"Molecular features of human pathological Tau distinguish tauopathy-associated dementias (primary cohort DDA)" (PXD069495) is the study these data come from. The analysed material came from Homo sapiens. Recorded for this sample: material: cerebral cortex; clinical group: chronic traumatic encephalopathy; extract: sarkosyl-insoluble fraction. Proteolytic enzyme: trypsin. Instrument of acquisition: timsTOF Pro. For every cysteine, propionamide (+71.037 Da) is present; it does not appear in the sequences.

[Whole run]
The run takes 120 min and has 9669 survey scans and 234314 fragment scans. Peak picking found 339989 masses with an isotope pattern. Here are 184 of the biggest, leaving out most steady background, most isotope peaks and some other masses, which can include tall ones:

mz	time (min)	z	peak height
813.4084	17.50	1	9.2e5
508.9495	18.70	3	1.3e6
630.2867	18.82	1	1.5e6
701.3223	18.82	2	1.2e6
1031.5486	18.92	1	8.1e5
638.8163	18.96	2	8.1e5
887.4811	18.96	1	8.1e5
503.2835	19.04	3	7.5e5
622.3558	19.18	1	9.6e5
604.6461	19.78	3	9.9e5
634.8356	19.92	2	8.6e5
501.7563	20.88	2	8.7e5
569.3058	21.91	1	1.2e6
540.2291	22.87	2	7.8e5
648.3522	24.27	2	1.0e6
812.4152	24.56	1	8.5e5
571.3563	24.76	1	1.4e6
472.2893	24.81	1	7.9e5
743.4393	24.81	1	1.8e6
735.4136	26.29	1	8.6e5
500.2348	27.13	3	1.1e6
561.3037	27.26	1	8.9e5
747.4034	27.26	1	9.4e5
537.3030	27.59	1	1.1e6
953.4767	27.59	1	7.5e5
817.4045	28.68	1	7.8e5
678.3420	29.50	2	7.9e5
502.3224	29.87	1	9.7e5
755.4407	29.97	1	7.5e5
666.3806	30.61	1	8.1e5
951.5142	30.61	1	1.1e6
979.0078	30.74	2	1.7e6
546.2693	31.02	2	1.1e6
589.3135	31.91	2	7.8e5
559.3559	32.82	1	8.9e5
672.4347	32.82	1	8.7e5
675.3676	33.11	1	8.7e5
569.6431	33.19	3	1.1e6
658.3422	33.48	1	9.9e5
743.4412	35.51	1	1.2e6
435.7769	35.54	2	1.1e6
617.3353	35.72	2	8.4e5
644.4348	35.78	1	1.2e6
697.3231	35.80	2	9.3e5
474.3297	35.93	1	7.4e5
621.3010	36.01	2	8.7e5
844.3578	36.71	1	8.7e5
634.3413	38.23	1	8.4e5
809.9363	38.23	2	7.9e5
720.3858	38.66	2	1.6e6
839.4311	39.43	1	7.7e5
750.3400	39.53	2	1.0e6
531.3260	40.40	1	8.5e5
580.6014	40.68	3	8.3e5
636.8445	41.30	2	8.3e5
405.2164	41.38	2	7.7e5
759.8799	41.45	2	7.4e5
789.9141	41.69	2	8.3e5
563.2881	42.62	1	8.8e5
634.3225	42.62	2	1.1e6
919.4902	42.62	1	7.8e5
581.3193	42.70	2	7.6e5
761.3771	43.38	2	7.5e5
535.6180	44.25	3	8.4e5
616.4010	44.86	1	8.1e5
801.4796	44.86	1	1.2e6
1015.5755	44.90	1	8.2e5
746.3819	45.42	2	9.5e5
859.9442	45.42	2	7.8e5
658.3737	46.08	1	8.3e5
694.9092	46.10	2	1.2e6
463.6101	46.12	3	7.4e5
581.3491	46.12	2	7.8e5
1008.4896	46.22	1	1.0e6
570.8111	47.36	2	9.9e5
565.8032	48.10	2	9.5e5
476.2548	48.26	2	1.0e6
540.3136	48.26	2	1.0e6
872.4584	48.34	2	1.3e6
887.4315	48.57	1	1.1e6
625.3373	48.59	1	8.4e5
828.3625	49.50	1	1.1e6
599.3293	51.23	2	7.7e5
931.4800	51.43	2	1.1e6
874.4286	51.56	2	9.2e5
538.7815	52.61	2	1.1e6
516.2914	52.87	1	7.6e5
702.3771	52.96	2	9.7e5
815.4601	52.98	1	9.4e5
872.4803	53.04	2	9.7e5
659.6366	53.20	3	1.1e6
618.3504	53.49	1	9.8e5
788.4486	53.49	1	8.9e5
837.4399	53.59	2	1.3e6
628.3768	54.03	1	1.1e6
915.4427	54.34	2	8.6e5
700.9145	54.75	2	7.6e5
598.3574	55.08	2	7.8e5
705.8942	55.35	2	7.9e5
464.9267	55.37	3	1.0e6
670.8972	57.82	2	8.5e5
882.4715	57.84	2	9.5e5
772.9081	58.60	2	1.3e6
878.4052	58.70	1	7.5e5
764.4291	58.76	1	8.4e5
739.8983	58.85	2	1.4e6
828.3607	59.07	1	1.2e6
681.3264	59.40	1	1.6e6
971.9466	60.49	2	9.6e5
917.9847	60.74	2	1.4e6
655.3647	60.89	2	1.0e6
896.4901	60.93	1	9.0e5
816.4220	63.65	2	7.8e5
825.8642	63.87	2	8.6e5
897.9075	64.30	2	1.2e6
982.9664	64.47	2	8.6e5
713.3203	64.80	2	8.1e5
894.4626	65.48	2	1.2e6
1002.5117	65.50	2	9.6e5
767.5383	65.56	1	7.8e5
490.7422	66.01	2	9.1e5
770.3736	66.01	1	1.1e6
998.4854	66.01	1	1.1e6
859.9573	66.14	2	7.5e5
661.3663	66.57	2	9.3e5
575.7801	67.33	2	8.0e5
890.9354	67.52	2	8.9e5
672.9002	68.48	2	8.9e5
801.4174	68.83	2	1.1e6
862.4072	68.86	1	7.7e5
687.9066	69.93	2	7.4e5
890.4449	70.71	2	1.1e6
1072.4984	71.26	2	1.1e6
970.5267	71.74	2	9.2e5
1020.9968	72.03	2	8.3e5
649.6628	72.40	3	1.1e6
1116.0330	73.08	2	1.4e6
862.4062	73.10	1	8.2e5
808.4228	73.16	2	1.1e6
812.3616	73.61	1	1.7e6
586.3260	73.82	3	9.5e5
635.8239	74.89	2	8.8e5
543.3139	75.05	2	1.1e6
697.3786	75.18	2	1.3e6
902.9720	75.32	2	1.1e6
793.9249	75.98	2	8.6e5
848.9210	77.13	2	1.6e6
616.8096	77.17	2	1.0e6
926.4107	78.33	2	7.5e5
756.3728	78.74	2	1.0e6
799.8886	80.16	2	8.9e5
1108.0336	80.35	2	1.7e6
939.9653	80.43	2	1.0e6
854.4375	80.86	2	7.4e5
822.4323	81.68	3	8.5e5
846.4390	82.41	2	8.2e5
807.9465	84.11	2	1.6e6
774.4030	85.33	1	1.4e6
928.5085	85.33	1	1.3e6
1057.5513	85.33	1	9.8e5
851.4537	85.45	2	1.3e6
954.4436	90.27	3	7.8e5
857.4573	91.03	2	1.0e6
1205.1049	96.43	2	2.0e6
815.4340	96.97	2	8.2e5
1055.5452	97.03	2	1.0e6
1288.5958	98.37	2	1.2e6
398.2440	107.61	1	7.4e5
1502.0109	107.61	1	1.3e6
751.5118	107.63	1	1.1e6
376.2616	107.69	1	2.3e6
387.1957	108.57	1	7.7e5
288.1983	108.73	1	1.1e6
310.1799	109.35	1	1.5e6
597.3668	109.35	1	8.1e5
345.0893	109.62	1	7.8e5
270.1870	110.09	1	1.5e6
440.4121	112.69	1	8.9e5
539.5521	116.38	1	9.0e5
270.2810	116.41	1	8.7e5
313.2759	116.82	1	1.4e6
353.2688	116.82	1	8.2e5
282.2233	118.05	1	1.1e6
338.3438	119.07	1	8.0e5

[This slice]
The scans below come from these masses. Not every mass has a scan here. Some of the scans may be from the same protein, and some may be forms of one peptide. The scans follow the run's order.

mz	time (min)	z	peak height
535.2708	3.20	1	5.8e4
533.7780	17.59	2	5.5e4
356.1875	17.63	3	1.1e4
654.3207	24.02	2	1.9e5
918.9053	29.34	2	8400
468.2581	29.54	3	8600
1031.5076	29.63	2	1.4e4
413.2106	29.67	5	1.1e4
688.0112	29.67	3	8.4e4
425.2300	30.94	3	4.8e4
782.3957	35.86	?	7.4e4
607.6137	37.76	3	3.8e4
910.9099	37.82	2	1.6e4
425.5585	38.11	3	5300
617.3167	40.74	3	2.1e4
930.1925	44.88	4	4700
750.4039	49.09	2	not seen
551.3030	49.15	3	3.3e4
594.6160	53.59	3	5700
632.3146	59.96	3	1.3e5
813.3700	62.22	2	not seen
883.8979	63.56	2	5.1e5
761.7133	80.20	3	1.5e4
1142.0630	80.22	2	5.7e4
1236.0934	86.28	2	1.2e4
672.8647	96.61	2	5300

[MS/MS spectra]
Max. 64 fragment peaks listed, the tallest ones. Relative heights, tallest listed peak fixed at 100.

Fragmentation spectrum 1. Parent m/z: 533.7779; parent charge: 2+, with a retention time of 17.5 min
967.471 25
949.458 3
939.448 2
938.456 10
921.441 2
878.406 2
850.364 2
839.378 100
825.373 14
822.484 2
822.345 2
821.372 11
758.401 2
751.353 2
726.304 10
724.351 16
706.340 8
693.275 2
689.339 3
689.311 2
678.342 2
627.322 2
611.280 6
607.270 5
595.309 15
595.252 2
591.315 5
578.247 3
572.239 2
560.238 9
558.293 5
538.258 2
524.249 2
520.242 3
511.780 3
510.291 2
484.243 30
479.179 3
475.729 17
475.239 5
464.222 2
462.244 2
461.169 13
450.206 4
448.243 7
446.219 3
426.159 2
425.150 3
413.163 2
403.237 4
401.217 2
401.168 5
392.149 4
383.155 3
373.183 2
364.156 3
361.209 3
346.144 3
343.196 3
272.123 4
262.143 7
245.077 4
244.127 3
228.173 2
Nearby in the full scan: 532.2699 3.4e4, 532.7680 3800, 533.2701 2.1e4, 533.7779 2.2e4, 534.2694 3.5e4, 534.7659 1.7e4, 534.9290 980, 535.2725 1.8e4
Marked peaks: [(262.143, "y2"), (361.209, "y3"), (448.243, "y4"), (595.309, "y5"), (724.351, "y6"), (839.378, "y7"), (967.471, "y8"), (484.243, "y8^2"), (228.173, "b2"), (343.196, "b3"), (706.340, "b6"), (244.127, "y2-18"), (821.372, "y7-18"), (822.345, "y7-17"), (949.458, "y8-18"), (475.239, "y8-18^2"), (475.729, "y8-17^2"), (689.311, "b6-17"), (678.342, "a6"), (245.077, "int. DE"), (392.149, "int. DEF"), (479.179, "int. DEFS"), (520.242, "int. KDEF")]
Best candidate: VKDEFSVDK
Assignment confidence: 99%
Other candidates: none close
Probable co-eluting peptide: KLVDYDSAR (2+), giving y5 611.280, y6 726.304, y7 825.373, y8 938.456

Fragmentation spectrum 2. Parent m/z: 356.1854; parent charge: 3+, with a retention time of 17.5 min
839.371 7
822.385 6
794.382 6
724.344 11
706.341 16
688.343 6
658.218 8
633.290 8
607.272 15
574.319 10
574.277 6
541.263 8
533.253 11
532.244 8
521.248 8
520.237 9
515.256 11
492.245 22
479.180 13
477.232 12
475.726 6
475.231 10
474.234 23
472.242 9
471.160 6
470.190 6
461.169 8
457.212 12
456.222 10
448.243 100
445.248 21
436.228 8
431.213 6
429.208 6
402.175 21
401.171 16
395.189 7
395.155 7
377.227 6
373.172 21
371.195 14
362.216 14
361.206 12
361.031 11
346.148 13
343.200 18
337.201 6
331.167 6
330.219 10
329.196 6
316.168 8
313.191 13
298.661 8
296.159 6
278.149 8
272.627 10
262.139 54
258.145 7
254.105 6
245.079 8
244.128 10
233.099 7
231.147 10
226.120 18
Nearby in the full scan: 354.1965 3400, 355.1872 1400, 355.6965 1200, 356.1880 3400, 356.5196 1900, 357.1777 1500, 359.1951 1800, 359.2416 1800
The same neutral mass as scan 1, at another charge and at about the same time. Recurring here: that scan's b3, b6, y2, y3, y4, y6 and y7.
Marked peaks: [(262.139, "y2"), (361.206, "y3"), (448.243, "y4"), (724.344, "y6"), (839.371, "y7"), (343.200, "b3"), (472.242, "b4"), (706.341, "b6"), (244.128, "y2-18"), (431.213, "y4-17"), (475.231, "y8-18^2"), (475.726, "y8-17^2"), (688.343, "b6-18"), (373.172, "int. KDE"), (479.180, "int. DEFS"), (520.237, "int. KDEF")]
Best candidate: VKDEFSVDK
Assignment confidence: 99%
Other candidates: none close

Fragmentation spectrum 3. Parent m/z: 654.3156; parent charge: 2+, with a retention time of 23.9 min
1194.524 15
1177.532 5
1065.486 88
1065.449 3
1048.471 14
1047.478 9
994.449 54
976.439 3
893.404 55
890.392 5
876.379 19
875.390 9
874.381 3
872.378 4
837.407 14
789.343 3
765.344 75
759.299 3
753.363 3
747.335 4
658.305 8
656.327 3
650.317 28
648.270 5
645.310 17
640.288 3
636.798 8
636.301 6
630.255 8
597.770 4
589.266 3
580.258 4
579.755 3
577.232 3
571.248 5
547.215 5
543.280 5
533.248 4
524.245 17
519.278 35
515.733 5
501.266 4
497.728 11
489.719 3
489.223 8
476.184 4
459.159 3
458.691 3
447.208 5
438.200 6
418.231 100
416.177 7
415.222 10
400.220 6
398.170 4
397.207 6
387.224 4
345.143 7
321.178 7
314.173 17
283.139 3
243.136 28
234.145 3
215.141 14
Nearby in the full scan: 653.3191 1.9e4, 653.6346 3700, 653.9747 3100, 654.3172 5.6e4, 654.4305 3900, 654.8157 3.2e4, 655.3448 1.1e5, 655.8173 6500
Marked peaks: [(234.145, "y2"), (321.178, "y3"), (418.231, "y4"), (519.278, "y5"), (650.317, "y6"), (765.344, "y7"), (893.404, "y8"), (447.208, "y8^2"), (994.449, "y9"), (497.728, "y9^2"), (1065.486, "y10"), (533.248, "y10^2"), (1194.524, "y11"), (597.770, "y11^2"), (243.136, "b2"), (314.173, "b3"), (415.222, "b4"), (543.280, "b5"), (658.305, "b6"), (789.343, "b7"), (890.392, "b8"), (400.220, "y4-18"), (501.266, "y5-18"), (747.335, "y7-18"), (875.390, "y8-18"), (876.379, "y8-17"), (438.200, "y8-18^2"), (976.439, "y9-18"), (489.223, "y9-17^2"), (1047.478, "y10-18"), (1048.471, "y10-17"), (524.245, "y10-18^2"), (397.207, "b4-18"), (640.288, "b6-18"), (872.378, "b8-18"), (215.141, "a2"), (387.224, "a4"), (645.310, "parent-18^2"), (345.143, "int. TQD"), (416.177, "int. ATQD"), (476.184, "int. TQDM")]
Best candidate: LEATQDMTPSSK
Assignment confidence: 99%
Other candidates: none close

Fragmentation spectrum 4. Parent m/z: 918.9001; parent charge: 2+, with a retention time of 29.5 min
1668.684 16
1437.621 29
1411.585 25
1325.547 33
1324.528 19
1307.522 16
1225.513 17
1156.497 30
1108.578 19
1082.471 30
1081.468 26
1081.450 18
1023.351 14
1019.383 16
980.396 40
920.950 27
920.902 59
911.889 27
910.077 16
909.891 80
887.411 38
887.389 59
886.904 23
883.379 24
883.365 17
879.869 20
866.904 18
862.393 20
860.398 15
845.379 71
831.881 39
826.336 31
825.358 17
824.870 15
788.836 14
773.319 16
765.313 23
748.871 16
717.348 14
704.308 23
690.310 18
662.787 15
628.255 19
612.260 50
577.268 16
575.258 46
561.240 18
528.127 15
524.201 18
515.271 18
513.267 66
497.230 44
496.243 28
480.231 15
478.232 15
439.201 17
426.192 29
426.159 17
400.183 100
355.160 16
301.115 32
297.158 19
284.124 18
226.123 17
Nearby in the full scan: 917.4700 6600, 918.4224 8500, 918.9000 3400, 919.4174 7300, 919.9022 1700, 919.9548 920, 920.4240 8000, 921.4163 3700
Marked peaks: [(628.255, "y5"), (765.313, "y6"), (980.396, "y8"), (1081.450, "y9"), (1324.528, "y11"), (662.787, "y11^2"), (1437.621, "y12"), (301.115, "b3"), (400.183, "b4"), (513.267, "b5"), (788.836, "b14^2"), (845.379, "b15^2"), (1307.522, "y11-17"), (496.243, "b5-17"), (909.891, "parent-18^2")]
Best candidate: DGQVINETSQHHDDLE
Assignment confidence: 90%
Other candidates: none close

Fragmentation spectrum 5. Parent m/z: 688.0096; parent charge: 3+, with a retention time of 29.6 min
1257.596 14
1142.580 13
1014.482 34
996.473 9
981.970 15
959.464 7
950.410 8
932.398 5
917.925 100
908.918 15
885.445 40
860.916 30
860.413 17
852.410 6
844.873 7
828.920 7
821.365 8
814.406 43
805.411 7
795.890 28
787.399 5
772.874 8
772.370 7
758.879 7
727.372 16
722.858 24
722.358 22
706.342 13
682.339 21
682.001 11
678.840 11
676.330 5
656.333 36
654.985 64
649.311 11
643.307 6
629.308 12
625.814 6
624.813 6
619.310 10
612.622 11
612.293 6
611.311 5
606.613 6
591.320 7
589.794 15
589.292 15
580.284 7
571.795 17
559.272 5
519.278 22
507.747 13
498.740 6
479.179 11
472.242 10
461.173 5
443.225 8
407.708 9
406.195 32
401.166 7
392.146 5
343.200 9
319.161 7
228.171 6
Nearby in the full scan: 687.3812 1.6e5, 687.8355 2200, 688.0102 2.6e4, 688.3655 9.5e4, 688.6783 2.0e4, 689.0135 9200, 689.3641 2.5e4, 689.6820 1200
Compared with scan 1, the neutral mass is about 995.47 Da heavier. Recurring here: scan 1's b2, b3 and b6. Moved by the same mass, divided by the ion's charge: that scan's y2 to 1257.596 (y12 here), y8^2 to 981.970 (y18^2 here).
Marked peaks: [(319.161, "y3"), (406.195, "y4"), (519.278, "y5"), (656.333, "y6"), (727.372, "y7"), (814.406, "y8"), (407.708, "y8^2"), (885.445, "y9"), (443.225, "y9^2"), (1014.482, "y10"), (507.747, "y10^2"), (1142.580, "y11"), (571.795, "y11^2"), (1257.596, "y12"), (629.308, "y12^2"), (678.840, "y13^2"), (722.358, "y14^2"), (795.890, "y15^2"), (860.413, "y16^2"), (917.925, "y17^2"), (981.970, "y18^2"), (654.985, "y18^3"), (228.171, "b2"), (343.200, "b3"), (472.242, "b4"), (619.310, "b5"), (706.342, "b6"), (805.411, "b7"), (589.292, "b10^2"), (624.813, "b11^2"), (772.370, "b14^2"), (828.920, "b15^2"), (996.473, "y10-18"), (498.740, "y10-18^2"), (908.918, "y17-18^2"), (787.399, "b7-18"), (580.284, "b10-18^2"), (682.001, "parent-18^3"), (682.339, "parent-17^3"), (392.146, "int. DEF"), (479.179, "int. DEFS"), (589.794, "b10^2 isotope"), (722.858, "y14^2 isotope"), (772.874, "b14^2 isotope"), (860.916, "y16^2 isotope")]
Best candidate: VKDEFSVDKEASAHISGDK
Assignment confidence: 99%
Other candidates: none close

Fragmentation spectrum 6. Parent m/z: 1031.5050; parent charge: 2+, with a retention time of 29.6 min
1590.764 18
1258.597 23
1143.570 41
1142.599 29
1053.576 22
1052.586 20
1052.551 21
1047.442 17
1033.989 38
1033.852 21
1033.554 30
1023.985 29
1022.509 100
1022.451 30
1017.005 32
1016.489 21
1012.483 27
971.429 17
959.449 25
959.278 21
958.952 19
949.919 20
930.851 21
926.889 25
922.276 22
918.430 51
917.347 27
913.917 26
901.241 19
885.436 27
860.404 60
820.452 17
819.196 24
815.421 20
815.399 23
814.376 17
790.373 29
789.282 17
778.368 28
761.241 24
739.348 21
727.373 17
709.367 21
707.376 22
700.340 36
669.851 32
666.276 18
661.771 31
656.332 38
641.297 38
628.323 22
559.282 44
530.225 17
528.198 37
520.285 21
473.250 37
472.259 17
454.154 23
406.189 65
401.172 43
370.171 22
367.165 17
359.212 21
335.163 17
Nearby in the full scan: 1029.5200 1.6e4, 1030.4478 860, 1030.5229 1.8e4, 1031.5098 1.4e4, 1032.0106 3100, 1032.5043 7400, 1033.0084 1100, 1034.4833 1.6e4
Same neutral mass as scan 5, at another charge and at about the same time. The peaks in common include that scan's y4, y6, y7, y9 and y16^2.
Marked peaks: [(406.189, "y4"), (656.332, "y6"), (727.373, "y7"), (885.436, "y9"), (1590.764, "y15"), (860.404, "y16^2"), (709.367, "y7-18"), (1022.509, "parent-18^2")]
Best candidate: VKDEFSVDKEASAHISGDK
Assignment confidence: 90%
Other candidates: none close

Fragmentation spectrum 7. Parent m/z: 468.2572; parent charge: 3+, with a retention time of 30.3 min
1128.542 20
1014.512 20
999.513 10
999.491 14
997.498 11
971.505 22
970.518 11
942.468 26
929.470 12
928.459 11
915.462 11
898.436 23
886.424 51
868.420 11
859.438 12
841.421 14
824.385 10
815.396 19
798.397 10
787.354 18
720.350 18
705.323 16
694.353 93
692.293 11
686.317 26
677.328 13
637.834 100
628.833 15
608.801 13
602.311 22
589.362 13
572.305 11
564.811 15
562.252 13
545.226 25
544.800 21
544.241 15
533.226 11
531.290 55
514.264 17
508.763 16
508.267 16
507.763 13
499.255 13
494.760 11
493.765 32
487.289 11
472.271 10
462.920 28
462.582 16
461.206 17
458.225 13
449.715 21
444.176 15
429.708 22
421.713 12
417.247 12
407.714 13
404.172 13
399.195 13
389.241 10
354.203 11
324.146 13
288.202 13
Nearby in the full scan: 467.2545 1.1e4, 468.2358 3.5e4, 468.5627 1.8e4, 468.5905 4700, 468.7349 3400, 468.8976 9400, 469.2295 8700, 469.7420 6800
Marked peaks: [(389.241, "y3"), (589.362, "y5"), (487.289, "y8^2"), (544.800, "y9^2"), (602.311, "y10^2"), (637.834, "y11^2"), (407.714, "b7^2"), (915.462, "b8"), (458.225, "b8^2"), (1014.512, "b9"), (507.763, "b9^2"), (628.833, "b11^2"), (399.195, "b7-17^2"), (898.436, "b8-17"), (449.715, "b8-17^2"), (997.498, "b9-17"), (499.255, "b9-17^2"), (462.582, "parent-17^3"), (508.267, "b9^2 isotope")]
Best candidate: KAN[Deamidated]DRLDTVLEK
Assignment confidence: 98%
Other candidates: none close

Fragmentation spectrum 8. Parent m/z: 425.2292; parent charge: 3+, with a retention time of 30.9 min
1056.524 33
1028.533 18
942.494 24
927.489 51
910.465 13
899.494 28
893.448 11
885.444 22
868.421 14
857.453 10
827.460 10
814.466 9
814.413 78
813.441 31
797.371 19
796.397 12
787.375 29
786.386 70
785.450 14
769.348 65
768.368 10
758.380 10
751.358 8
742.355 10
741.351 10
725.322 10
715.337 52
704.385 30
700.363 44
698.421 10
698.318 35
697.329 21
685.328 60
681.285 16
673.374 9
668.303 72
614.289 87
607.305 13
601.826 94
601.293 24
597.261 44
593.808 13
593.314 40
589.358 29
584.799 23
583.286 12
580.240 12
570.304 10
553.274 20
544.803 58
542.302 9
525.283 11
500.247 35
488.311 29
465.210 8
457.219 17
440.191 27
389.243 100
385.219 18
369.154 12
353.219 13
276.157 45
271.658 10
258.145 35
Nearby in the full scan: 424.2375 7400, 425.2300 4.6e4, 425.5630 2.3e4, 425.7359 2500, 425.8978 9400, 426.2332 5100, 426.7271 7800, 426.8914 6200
Relative to scan 7, this peptide measures about 129.08 Da lighter. The peaks in common include that scan's y3, y5 and y9^2. Moved by the same mass: scan 7's b8 to 786.386 (b7 here), b9 to 885.444 (b8 here).
Marked peaks: [(276.157, "y2"), (389.243, "y3"), (488.311, "y4"), (589.358, "y5"), (704.385, "y6"), (544.803, "y9^2"), (601.826, "y10^2"), (457.219, "b4"), (570.304, "b5"), (685.328, "b6"), (786.386, "b7"), (885.444, "b8"), (258.145, "y2-18"), (593.314, "y10-17^2"), (440.191, "b4-17"), (553.274, "b5-17"), (668.303, "b6-17"), (768.368, "b7-18"), (769.348, "b7-17"), (868.421, "b8-17"), (758.380, "a7"), (857.453, "a8"), (385.219, "int. DRL"), (500.247, "int. DRLD")]
Best candidate: ANDRLDTVLEK
Assignment confidence: 99%
Other candidates: none close

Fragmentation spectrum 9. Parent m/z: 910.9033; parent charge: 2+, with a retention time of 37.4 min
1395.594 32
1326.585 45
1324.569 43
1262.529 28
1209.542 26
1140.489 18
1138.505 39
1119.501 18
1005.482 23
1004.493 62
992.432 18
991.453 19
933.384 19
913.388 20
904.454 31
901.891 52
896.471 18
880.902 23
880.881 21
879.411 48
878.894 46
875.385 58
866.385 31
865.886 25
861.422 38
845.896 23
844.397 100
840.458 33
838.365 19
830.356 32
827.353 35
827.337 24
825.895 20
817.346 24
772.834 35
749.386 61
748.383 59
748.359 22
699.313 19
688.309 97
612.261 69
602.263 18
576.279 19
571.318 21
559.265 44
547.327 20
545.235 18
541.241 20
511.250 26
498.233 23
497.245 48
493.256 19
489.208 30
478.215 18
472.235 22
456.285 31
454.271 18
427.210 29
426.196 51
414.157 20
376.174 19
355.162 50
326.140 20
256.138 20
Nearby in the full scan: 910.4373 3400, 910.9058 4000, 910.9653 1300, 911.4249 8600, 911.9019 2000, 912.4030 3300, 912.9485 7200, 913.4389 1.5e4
Marked peaks: [(472.235, "y4"), (559.265, "y5"), (688.309, "y6"), (844.397, "y8"), (1138.505, "y10"), (1209.542, "y11"), (1324.569, "y12"), (1395.594, "y13"), (875.385, "y16^2"), (426.196, "b4"), (497.245, "b5"), (612.261, "b6"), (830.356, "b8"), (1262.529, "b12"), (866.385, "y16-18^2"), (901.891, "parent-18^2"), (355.162, "int. PQE")]
Best candidate: APQEADAFM[Oxidation]GVESGHMK
Assignment confidence: 99%
Other candidates: none close

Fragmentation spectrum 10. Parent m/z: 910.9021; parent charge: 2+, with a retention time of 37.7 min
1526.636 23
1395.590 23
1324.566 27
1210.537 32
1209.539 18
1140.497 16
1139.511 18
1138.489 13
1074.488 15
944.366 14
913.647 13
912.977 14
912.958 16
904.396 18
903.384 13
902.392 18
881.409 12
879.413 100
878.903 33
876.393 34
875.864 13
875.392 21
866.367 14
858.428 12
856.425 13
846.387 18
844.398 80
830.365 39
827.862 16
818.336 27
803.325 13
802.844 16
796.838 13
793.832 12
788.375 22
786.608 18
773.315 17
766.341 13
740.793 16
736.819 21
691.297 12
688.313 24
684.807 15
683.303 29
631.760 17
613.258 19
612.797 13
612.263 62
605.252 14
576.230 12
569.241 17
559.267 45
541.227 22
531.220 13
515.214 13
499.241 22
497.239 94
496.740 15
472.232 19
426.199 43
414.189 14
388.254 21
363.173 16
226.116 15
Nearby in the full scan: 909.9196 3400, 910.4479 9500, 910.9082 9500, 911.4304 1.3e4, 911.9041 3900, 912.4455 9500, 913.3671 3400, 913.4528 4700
The same precursor as scan 9 and at about the same time. The peaks in common include that scan's y5, y6, y8, y10, y11, y12, y13 and y16^2.
Marked peaks: [(472.232, "y4"), (559.267, "y5"), (688.313, "y6"), (844.398, "y8"), (1138.489, "y10"), (1209.539, "y11"), (1324.566, "y12"), (1395.590, "y13"), (875.392, "y16^2"), (426.199, "b4"), (497.239, "b5"), (612.263, "b6"), (683.303, "b7"), (830.365, "b8"), (414.189, "y8-17^2"), (818.336, "y15-17^2"), (866.367, "y16-18^2"), (1526.636, "b15-17"), (878.903, "parent-64^2"), (902.392, "parent-17^2"), (541.227, "int. PQEAD")]
Best candidate: APQEADAFM[Oxidation]GVESGHMK
Assignment confidence: 99%
Other candidates: none close

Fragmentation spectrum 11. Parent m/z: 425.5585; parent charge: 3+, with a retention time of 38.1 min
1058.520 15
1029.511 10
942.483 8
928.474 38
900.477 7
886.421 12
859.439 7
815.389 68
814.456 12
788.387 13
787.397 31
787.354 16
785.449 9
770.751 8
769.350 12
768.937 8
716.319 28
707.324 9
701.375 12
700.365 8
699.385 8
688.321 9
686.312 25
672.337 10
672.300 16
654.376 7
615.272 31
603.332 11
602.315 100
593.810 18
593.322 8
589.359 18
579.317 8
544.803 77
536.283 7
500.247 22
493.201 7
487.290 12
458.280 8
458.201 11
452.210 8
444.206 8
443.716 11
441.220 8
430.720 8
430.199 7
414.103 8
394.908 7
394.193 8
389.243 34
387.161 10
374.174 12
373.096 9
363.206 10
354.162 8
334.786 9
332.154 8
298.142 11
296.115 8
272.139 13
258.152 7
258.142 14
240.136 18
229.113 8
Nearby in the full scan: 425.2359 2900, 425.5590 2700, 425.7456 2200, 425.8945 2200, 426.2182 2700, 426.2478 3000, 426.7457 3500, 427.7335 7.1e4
Against scan 8, this peptide measures about 0.99 Da heavier. Shared peaks include that scan's y3, y5 and y9^2. Moved by the same mass, divided by the ion's charge: scan 8's b4 to 458.201, b6 to 686.312, b8 to 886.421, y10^2 to 602.315.
Marked peaks: [(389.243, "y3"), (589.359, "y5"), (487.290, "y8^2"), (544.803, "y9^2"), (602.315, "y10^2"), (458.201, "b4"), (686.312, "b6"), (787.354, "b7"), (886.421, "b8"), (443.716, "b8^2"), (258.142, "y2-18"), (536.283, "y9-17^2"), (593.810, "y10-17^2"), (769.350, "b7-18"), (387.161, "int. N[Deamidated]DR"), (500.247, "int. N[Deamidated]DRL")]
Best candidate: AN[Deamidated]DRLDTVLEK
Assignment confidence: 99%
Other candidates: none close

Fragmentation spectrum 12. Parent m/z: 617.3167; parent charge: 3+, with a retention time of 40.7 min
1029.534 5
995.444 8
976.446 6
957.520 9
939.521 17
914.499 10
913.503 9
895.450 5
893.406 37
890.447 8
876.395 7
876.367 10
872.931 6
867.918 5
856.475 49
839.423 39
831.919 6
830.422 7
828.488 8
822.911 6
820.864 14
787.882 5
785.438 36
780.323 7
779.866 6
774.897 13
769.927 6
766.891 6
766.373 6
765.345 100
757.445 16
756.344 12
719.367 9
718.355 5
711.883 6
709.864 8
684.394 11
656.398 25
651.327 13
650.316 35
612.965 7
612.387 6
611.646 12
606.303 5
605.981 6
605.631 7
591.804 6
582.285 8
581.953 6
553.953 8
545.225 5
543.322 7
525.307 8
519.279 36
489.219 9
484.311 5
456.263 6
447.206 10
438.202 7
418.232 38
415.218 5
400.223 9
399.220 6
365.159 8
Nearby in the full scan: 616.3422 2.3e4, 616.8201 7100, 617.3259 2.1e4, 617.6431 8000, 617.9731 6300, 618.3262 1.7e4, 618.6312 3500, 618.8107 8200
Against scan 3, this peptide measures about 542.31 Da heavier. The peaks in common include that scan's y4, y5, y6, y7, y8 and y8^2. Shifted by that mass: that scan's b2 to 785.438 (b7 here), b3 to 856.475 (b8 here), b4 to 957.520 (b9 here).
Marked peaks: [(418.232, "y4"), (519.279, "y5"), (650.316, "y6"), (765.345, "y7"), (893.406, "y8"), (447.206, "y8^2"), (718.355, "y13^2"), (774.897, "y14^2"), (839.423, "y15^2"), (415.218, "b4"), (543.322, "b5"), (656.398, "b6"), (785.438, "b7"), (856.475, "b8"), (957.520, "b9"), (400.223, "y4-18"), (876.367, "y8-17"), (438.202, "y8-18^2"), (976.446, "y9-18"), (489.219, "y9-17^2"), (766.373, "y14-17^2"), (830.422, "y15-18^2"), (525.307, "b5-18"), (939.521, "b9-18"), (591.804, "b11-18^2"), (757.445, "a7"), (828.488, "a8"), (611.646, "parent-17^3"), (484.311, "int. ELKL")]
Best candidate: ATELKLEATQDMTPSSK
Assignment confidence: 99%
Other candidates: none close

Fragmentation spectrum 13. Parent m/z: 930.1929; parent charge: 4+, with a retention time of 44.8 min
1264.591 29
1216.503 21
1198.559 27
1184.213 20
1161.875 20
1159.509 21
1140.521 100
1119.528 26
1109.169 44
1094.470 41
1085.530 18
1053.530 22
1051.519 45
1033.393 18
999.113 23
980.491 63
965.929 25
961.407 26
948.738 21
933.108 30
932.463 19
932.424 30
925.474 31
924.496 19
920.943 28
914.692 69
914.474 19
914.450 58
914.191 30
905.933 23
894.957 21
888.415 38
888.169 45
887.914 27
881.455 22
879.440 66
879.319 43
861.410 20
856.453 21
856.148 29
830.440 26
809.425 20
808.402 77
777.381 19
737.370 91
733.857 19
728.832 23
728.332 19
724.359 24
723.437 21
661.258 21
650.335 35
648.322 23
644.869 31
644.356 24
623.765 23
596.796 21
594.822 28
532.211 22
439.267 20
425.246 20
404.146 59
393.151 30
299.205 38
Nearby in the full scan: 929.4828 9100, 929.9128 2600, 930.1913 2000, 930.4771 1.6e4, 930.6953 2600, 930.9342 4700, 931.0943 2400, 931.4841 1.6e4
Marked peaks: [(724.359, "y6"), (1053.530, "y9"), (1094.470, "y19^2"), (999.113, "y26^3"), (1140.521, "y30^3"), (299.205, "b3"), (723.437, "b7"), (594.822, "b11^2"), (644.356, "b12^2"), (830.440, "b15^2"), (894.957, "b16^2"), (1264.591, "b23^2"), (1119.528, "b20-17^2"), (914.191, "parent-64^4"), (914.450, "parent-64^4 isotope")]
Best candidate: VAKPDLVHQEAVDKEESYESSGEHESLTM[Oxidation]ESLK
Assignment confidence: 90%
Other candidates: none close

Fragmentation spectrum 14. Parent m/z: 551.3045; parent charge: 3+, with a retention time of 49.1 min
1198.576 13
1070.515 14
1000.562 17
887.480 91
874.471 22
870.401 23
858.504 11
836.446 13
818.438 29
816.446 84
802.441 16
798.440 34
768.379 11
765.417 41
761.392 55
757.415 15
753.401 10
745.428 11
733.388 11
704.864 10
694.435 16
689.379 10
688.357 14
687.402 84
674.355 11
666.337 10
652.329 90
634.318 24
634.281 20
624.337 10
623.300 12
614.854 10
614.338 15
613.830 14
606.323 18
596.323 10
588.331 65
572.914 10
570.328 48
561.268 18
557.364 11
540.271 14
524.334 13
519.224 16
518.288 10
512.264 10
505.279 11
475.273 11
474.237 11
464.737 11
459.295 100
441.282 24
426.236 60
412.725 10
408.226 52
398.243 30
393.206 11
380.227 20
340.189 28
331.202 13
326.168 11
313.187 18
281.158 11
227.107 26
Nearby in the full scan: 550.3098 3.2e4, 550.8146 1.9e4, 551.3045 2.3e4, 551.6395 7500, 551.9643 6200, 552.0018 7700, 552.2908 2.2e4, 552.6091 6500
Marked peaks: [(459.295, "y4"), (588.331, "y5"), (687.402, "y6"), (816.446, "y7"), (887.480, "y8"), (1000.562, "y9"), (613.830, "y11^2"), (426.236, "b5"), (652.329, "b7"), (765.417, "b8"), (836.446, "b9"), (753.401, "b15^2"), (441.282, "y4-18"), (570.328, "y5-18"), (798.440, "y7-18"), (408.226, "b5-18"), (505.279, "b6-18"), (634.318, "b7-18"), (818.438, "b9-18"), (624.337, "a7"), (313.187, "int. PSK"), (326.168, "int. VPE"), (614.338, "y11^2 isotope")]
Best candidate: GLS[Dehydrated]SVPEIAEVEPSKK
Assignment confidence: 45%
Other candidates: GLSS[Dehydrated]VPEIAEVEPSKK (prob. 45%)
Localization is not certain.

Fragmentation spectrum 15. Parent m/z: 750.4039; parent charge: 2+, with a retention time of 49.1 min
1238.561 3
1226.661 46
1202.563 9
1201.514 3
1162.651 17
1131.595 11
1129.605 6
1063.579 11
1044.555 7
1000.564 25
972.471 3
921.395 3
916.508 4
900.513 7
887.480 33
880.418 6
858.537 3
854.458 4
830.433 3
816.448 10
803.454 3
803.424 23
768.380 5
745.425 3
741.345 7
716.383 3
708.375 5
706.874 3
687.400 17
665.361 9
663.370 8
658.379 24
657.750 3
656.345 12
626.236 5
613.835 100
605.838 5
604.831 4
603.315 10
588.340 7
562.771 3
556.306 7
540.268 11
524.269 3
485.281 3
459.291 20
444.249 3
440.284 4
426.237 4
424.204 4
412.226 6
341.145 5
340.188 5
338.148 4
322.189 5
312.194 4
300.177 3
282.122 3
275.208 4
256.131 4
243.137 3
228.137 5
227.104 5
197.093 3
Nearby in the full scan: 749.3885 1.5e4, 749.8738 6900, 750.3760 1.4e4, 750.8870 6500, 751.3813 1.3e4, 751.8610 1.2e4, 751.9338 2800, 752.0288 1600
Marked peaks: [(275.208, "y2"), (459.291, "y4"), (588.340, "y5"), (687.400, "y6"), (816.448, "y7"), (887.480, "y8"), (444.249, "y8^2"), (1000.564, "y9"), (1129.605, "y10"), (1226.661, "y11"), (613.835, "y11^2"), (663.370, "y12^2"), (706.874, "y13^2"), (556.306, "y10-18^2"), (604.831, "y11-18^2"), (256.131, "b3-18"), (227.104, "int. PE"), (340.188, "int. PEI"), (540.268, "int. PEIAE")]
Best candidate: SSVPEIAEVEPSKK
Assignment confidence: 99%
Other candidates: none close

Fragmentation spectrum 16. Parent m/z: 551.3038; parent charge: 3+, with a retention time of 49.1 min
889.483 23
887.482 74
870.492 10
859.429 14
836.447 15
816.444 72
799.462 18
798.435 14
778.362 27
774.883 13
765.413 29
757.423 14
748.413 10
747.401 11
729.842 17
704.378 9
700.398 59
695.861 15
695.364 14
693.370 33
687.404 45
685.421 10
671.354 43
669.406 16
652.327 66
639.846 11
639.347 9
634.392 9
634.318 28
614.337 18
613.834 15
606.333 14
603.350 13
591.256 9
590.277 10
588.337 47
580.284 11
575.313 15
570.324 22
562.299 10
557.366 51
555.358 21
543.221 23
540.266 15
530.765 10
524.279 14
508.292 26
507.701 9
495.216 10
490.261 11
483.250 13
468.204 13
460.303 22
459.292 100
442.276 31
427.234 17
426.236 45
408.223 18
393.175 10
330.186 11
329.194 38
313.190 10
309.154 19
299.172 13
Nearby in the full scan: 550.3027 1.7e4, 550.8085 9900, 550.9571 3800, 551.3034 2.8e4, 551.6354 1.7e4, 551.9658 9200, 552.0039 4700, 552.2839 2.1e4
Marked peaks: [(459.292, "y4"), (588.337, "y5"), (687.404, "y6"), (816.444, "y7"), (887.482, "y8"), (613.834, "y11^2"), (426.236, "b5"), (652.327, "b7"), (765.413, "b8"), (836.447, "b9"), (570.324, "y5-18"), (798.435, "y7-18"), (309.154, "b4-18"), (408.223, "b5-18"), (634.318, "b7-18"), (747.401, "b8-18"), (540.266, "int. PEIAE"), (614.337, "y11^2 isotope")]
Best candidate: GLS[Dehydrated]SVPEIAEVEPSKK
Assignment confidence: 20%
Other candidates: GLSS[Dehydrated]VPEIAEVEPSKK (prob. 20%)
Localization is not certain.

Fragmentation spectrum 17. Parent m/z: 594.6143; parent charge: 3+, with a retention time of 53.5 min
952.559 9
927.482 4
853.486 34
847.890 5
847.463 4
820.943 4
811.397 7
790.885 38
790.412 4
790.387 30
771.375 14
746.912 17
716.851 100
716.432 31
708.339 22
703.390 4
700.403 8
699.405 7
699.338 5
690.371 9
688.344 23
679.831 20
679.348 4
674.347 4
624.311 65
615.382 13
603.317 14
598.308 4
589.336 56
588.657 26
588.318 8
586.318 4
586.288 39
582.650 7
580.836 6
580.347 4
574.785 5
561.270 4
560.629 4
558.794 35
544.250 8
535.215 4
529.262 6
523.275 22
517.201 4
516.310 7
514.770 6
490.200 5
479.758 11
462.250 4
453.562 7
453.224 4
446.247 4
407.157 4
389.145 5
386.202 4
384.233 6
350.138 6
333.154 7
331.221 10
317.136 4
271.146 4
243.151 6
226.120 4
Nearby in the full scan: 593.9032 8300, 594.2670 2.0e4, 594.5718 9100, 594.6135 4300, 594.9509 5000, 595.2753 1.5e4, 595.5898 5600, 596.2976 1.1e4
Marked peaks: [(331.221, "y2"), (446.247, "y3"), (561.270, "y4"), (479.758, "y8^2"), (523.275, "y9^2"), (558.794, "y10^2"), (624.311, "y11^2"), (688.344, "y12^2"), (716.851, "y13^2"), (790.387, "y14^2"), (847.890, "y15^2"), (350.138, "b3"), (407.157, "b4"), (535.215, "b5"), (544.250, "y4-17"), (771.375, "y6-17"), (679.348, "y12-18^2"), (679.831, "y12-17^2"), (708.339, "y13-17^2"), (389.145, "b4-18"), (517.201, "b5-18"), (333.154, "int. FGQ"), (790.885, "y14^2 isotope")]
Best candidate: SDFGQMASGLNIDDRR
Assignment confidence: 99%
Other candidates: none close

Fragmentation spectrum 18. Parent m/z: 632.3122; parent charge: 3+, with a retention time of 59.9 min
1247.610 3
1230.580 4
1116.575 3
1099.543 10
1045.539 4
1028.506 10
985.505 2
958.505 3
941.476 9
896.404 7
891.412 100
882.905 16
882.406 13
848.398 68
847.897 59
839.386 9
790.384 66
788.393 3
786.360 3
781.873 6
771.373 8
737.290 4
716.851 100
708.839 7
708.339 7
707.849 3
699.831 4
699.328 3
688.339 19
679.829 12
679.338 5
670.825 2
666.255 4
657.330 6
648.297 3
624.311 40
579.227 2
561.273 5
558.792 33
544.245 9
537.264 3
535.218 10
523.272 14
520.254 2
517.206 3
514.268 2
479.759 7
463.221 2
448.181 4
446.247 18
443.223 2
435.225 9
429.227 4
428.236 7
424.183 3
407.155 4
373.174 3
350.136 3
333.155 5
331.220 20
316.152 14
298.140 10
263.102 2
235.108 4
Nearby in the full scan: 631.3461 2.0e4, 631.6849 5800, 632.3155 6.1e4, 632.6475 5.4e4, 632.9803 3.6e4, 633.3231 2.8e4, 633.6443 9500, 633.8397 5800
Compared with scan 17, the neutral mass is about 113.09 Da heavier. Shared peaks include scan 17's y8^2, y9^2, y10^2, y11^2, y12^2, y13^2, y14^2 and y15^2. Moved by the same mass: scan 17's b3 to 463.221 (b4 here), b5 to 648.297 (b6 here).
Marked peaks: [(331.220, "y2"), (446.247, "y3"), (561.273, "y4"), (788.393, "y6"), (958.505, "y8"), (479.759, "y8^2"), (1045.539, "y9"), (523.272, "y9^2"), (1116.575, "y10"), (558.792, "y10^2"), (1247.610, "y11"), (624.311, "y11^2"), (688.339, "y12^2"), (716.851, "y13^2"), (790.384, "y14^2"), (847.897, "y15^2"), (891.412, "y16^2"), (316.152, "b3"), (463.221, "b4"), (648.297, "b6"), (428.236, "y3-18"), (544.245, "y4-17"), (657.330, "y5-17"), (771.373, "y6-17"), (941.476, "y8-17"), (1028.506, "y9-17"), (514.268, "y9-18^2"), (1099.543, "y10-17"), (1230.580, "y11-17"), (679.338, "y12-18^2"), (679.829, "y12-17^2"), (707.849, "y13-18^2"), (708.339, "y13-17^2"), (781.873, "y14-17^2"), (839.386, "y15-17^2"), (882.406, "y16-18^2"), (882.905, "y16-17^2"), (298.140, "b3-18"), (435.225, "a4"), (235.108, "int. DF-28"), (263.102, "int. DF"), (333.155, "int. FGQ"), (350.136, "int. SDF"), (407.155, "int. SDFG"), (448.181, "int. DFGQ"), (708.839, "y13-17^2 isotope"), (848.398, "y15^2 isotope")]
Best candidate: ISDFGQMASGLNIDDRR
Assignment confidence: 99%
Other candidates: none close

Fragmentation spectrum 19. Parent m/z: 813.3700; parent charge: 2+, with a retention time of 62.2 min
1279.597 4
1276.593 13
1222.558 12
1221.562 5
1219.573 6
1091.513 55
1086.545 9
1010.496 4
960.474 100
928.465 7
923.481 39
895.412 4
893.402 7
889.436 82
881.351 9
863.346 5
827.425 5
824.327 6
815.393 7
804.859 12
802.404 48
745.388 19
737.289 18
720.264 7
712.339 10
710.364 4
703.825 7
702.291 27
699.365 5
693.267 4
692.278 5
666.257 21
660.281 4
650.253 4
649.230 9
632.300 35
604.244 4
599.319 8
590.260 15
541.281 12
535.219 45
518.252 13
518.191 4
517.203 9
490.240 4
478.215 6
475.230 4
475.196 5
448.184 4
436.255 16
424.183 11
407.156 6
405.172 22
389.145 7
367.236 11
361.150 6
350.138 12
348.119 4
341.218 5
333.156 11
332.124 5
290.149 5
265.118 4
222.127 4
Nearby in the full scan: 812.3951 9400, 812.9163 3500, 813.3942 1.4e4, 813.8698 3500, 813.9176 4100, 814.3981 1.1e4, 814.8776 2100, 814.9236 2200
Relative to scan 17, the neutral mass is about 156.10 Da lighter. Shared peaks include scan 17's b3, b4 and b5. Shifted by that mass, divided by the ion's charge: scan 17's y3 to 290.149 (y2 here), y4 to 405.172 (y3 here), y14^2 to 712.339 (y13^2 here).
Marked peaks: [(290.149, "y2"), (405.172, "y3"), (518.252, "y4"), (632.300, "y5"), (745.388, "y6"), (802.404, "y7"), (889.436, "y8"), (960.474, "y9"), (1091.513, "y10"), (1219.573, "y11"), (1276.593, "y12"), (712.339, "y13^2"), (350.138, "b3"), (407.156, "b4"), (535.219, "b5"), (666.257, "b6"), (737.289, "b7"), (824.327, "b8"), (881.351, "b9"), (1221.562, "b12"), (703.825, "y13-17^2"), (332.124, "b3-18"), (389.145, "b4-18"), (517.203, "b5-18"), (518.191, "b5-17"), (649.230, "b6-17"), (720.264, "b7-17"), (863.346, "b9-18"), (804.859, "parent-17^2"), (333.156, "int. FGQ"), (341.218, "int. LNI"), (448.184, "int. DFGQ")]
Best candidate: SDFGQMASGLNIDDR
Assignment confidence: 99%
Other candidates: none close

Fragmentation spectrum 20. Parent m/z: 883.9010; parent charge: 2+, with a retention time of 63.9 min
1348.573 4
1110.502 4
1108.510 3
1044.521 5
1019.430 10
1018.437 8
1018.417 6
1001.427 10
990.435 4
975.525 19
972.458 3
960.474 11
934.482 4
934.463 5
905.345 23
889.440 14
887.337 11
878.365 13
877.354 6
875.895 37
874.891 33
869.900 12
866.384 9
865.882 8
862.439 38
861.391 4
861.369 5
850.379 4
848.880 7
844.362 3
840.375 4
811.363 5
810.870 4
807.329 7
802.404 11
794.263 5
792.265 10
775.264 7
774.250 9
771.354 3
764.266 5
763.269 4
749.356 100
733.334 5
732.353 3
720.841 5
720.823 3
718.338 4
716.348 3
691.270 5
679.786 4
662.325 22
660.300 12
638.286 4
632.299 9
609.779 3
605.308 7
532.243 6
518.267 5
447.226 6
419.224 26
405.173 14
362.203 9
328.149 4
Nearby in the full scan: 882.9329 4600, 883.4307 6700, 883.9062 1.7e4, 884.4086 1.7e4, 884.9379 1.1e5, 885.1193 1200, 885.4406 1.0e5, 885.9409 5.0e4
Marked peaks: [(405.173, "y3"), (518.267, "y4"), (632.299, "y5"), (802.404, "y7"), (889.440, "y8"), (960.474, "y9"), (807.329, "b7"), (878.365, "b8"), (850.379, "a8"), (874.891, "parent-18^2")]
Best candidate: [Formyl]-ISDFGQMASGLNIDDR
Assignment confidence: 35%
Other candidates: none close

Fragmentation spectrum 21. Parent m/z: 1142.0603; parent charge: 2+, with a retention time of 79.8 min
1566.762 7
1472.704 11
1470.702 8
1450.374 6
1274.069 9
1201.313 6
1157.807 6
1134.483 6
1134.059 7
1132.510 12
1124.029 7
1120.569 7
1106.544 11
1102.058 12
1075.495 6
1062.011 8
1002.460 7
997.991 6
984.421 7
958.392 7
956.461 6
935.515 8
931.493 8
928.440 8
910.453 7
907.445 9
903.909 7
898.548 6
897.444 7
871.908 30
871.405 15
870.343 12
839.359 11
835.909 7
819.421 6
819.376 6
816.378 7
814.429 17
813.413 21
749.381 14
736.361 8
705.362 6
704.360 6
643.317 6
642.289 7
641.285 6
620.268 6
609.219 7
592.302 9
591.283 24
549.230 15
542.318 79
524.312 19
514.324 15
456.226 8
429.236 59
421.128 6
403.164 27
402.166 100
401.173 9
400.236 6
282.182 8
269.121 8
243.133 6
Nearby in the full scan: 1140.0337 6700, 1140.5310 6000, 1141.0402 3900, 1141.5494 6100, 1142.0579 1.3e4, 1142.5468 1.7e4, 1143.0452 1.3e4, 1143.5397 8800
Marked peaks: [(591.283, "y5"), (704.360, "y6"), (819.376, "y7"), (1470.702, "y14"), (871.405, "y16^2"), (429.236, "b4"), (542.318, "b5"), (813.413, "b7"), (910.453, "b8"), (401.173, "y3-18"), (402.166, "y3-17"), (282.182, "b3-18"), (524.312, "b5-18"), (514.324, "a5"), (243.133, "int. EI"), (871.908, "y16^2 isotope")]
Best candidate: LSVEIPCPPAVSEADLATDER
Assignment confidence: 90%
Other candidates: none close

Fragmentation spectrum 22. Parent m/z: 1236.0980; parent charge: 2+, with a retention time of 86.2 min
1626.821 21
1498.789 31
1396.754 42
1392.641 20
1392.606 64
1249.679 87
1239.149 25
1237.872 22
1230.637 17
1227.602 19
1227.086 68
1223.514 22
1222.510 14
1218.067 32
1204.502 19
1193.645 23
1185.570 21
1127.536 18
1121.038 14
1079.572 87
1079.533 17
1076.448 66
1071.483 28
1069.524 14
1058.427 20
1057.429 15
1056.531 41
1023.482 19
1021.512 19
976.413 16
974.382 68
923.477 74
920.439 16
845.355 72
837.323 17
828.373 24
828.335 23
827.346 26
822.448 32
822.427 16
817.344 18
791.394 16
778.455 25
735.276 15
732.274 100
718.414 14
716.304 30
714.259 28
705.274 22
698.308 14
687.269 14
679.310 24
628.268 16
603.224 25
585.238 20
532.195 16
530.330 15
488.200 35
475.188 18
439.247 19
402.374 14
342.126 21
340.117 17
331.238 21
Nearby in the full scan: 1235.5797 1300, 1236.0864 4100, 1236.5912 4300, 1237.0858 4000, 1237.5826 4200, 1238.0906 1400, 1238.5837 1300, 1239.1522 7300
Marked peaks: [(331.238, "y3"), (530.330, "y5"), (822.427, "y7"), (923.477, "y8"), (1079.572, "y10"), (1249.679, "y12"), (1396.754, "y13"), (1626.821, "y15"), (1056.531, "y20^2"), (1121.038, "y21^2"), (1185.570, "y22^2"), (488.200, "b5"), (603.224, "b6"), (732.274, "b7"), (845.355, "b8"), (974.382, "b9"), (1222.510, "b11"), (1392.606, "b13"), (342.126, "b3-18"), (714.259, "b7-18"), (827.346, "b8-18"), (1057.429, "b10-18"), (1204.502, "b11-18"), (1227.086, "parent-18^2"), (1227.602, "parent-17^2")]
Best candidate: TEEAGDEIETFGLGVTYEQALAK
Assignment confidence: 99%
Other candidates: none close

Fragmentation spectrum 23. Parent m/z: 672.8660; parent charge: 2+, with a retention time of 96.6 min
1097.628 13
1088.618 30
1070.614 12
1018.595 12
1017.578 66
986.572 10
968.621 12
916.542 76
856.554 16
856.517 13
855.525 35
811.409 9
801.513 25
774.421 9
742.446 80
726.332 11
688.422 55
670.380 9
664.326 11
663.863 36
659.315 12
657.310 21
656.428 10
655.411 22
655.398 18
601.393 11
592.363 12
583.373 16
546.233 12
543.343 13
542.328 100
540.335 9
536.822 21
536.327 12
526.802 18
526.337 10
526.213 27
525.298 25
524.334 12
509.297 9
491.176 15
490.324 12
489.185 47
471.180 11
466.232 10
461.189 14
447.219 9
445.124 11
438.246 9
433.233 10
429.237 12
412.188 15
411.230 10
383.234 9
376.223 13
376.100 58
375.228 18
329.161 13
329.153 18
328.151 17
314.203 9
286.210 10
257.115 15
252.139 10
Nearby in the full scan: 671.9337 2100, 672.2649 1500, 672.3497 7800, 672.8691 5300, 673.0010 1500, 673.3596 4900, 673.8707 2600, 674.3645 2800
Marked peaks: [(375.228, "y3"), (601.393, "y5"), (688.422, "y6"), (801.513, "y7"), (916.542, "y8"), (1017.578, "y9"), (509.297, "y9^2"), (1088.618, "y10"), (257.115, "b2"), (328.151, "b3"), (657.310, "b6"), (583.373, "y5-18"), (1070.614, "y10-18"), (526.213, "b5-18"), (726.332, "b7-18"), (663.863, "parent-18^2"), (429.237, "int. DLSL")]
Best candidate: [Formyl]-DLATDLSLIEVK
Assignment confidence: 80%
Other candidates: none close

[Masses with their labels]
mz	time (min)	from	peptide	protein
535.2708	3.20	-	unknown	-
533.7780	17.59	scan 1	VKDEFSVDK	MAP2
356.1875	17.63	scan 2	VKDEFSVDK	MAP2
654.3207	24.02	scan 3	LEATQDMTPSSK	MAP2
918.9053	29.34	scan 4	DGQVINETSQHHDDLE	VIM
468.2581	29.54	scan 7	KAN[Deamidated]DRLDTVLEK	MAP2
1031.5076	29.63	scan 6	VKDEFSVDKEASAHISGDK	MAP2
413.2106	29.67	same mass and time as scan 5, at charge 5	VKDEFSVDKEASAHISGDK	MAP2
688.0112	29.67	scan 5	VKDEFSVDKEASAHISGDK	MAP2
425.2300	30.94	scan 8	ANDRLDTVLEK	MAP2
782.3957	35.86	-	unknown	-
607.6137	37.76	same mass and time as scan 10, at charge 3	APQEADAFM[Oxidation]GVESGHMK	MAP2
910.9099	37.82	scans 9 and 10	APQEADAFM[Oxidation]GVESGHMK	MAP2
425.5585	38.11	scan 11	AN[Deamidated]DRLDTVLEK	MAP2
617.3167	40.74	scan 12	ATELKLEATQDMTPSSK	MAP2
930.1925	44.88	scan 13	VAKPDLVHQEAVDKEESYESSGEHESLTM[Oxidation]ESLK	MAP2
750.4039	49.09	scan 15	SSVPEIAEVEPSKK	MAP2
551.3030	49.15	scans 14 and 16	GLS[Dehydrated]SVPEIAEVEPSKK (site uncertain)	MAP2
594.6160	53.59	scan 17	SDFGQMASGLNIDDRR	MAP2
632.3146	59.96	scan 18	ISDFGQMASGLNIDDRR	MAP2
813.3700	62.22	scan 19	SDFGQMASGLNIDDR	MAP2
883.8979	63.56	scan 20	[Formyl]-ISDFGQMASGLNIDDR (only a guess)	MAP2, if the peptide is right
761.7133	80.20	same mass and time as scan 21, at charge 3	LSVEIPCPPAVSEADLATDER	MAP2
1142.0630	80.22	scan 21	LSVEIPCPPAVSEADLATDER	MAP2
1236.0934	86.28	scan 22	TEEAGDEIETFGLGVTYEQALAK	MAP2
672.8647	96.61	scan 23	[Formyl]-DLATDLSLIEVK (uncertain)	MAP2, if the peptide is right

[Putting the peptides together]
- Scans 1, 2, 3, 5, 6, 7, 8, 9, 10, 11, 12, 13, 14, 15, 17, 18, 19, 21 and 22: 15 peptides of Microtubule-associated protein 2 (MAP2, P11137). These scans cover residues 925-943, 955-966, 980-1002, 1018-1033, 1050-1100, 1114-1146 and 1169-1189 of its 1827 residues. Scans 16, 20 and 23 may belong here too.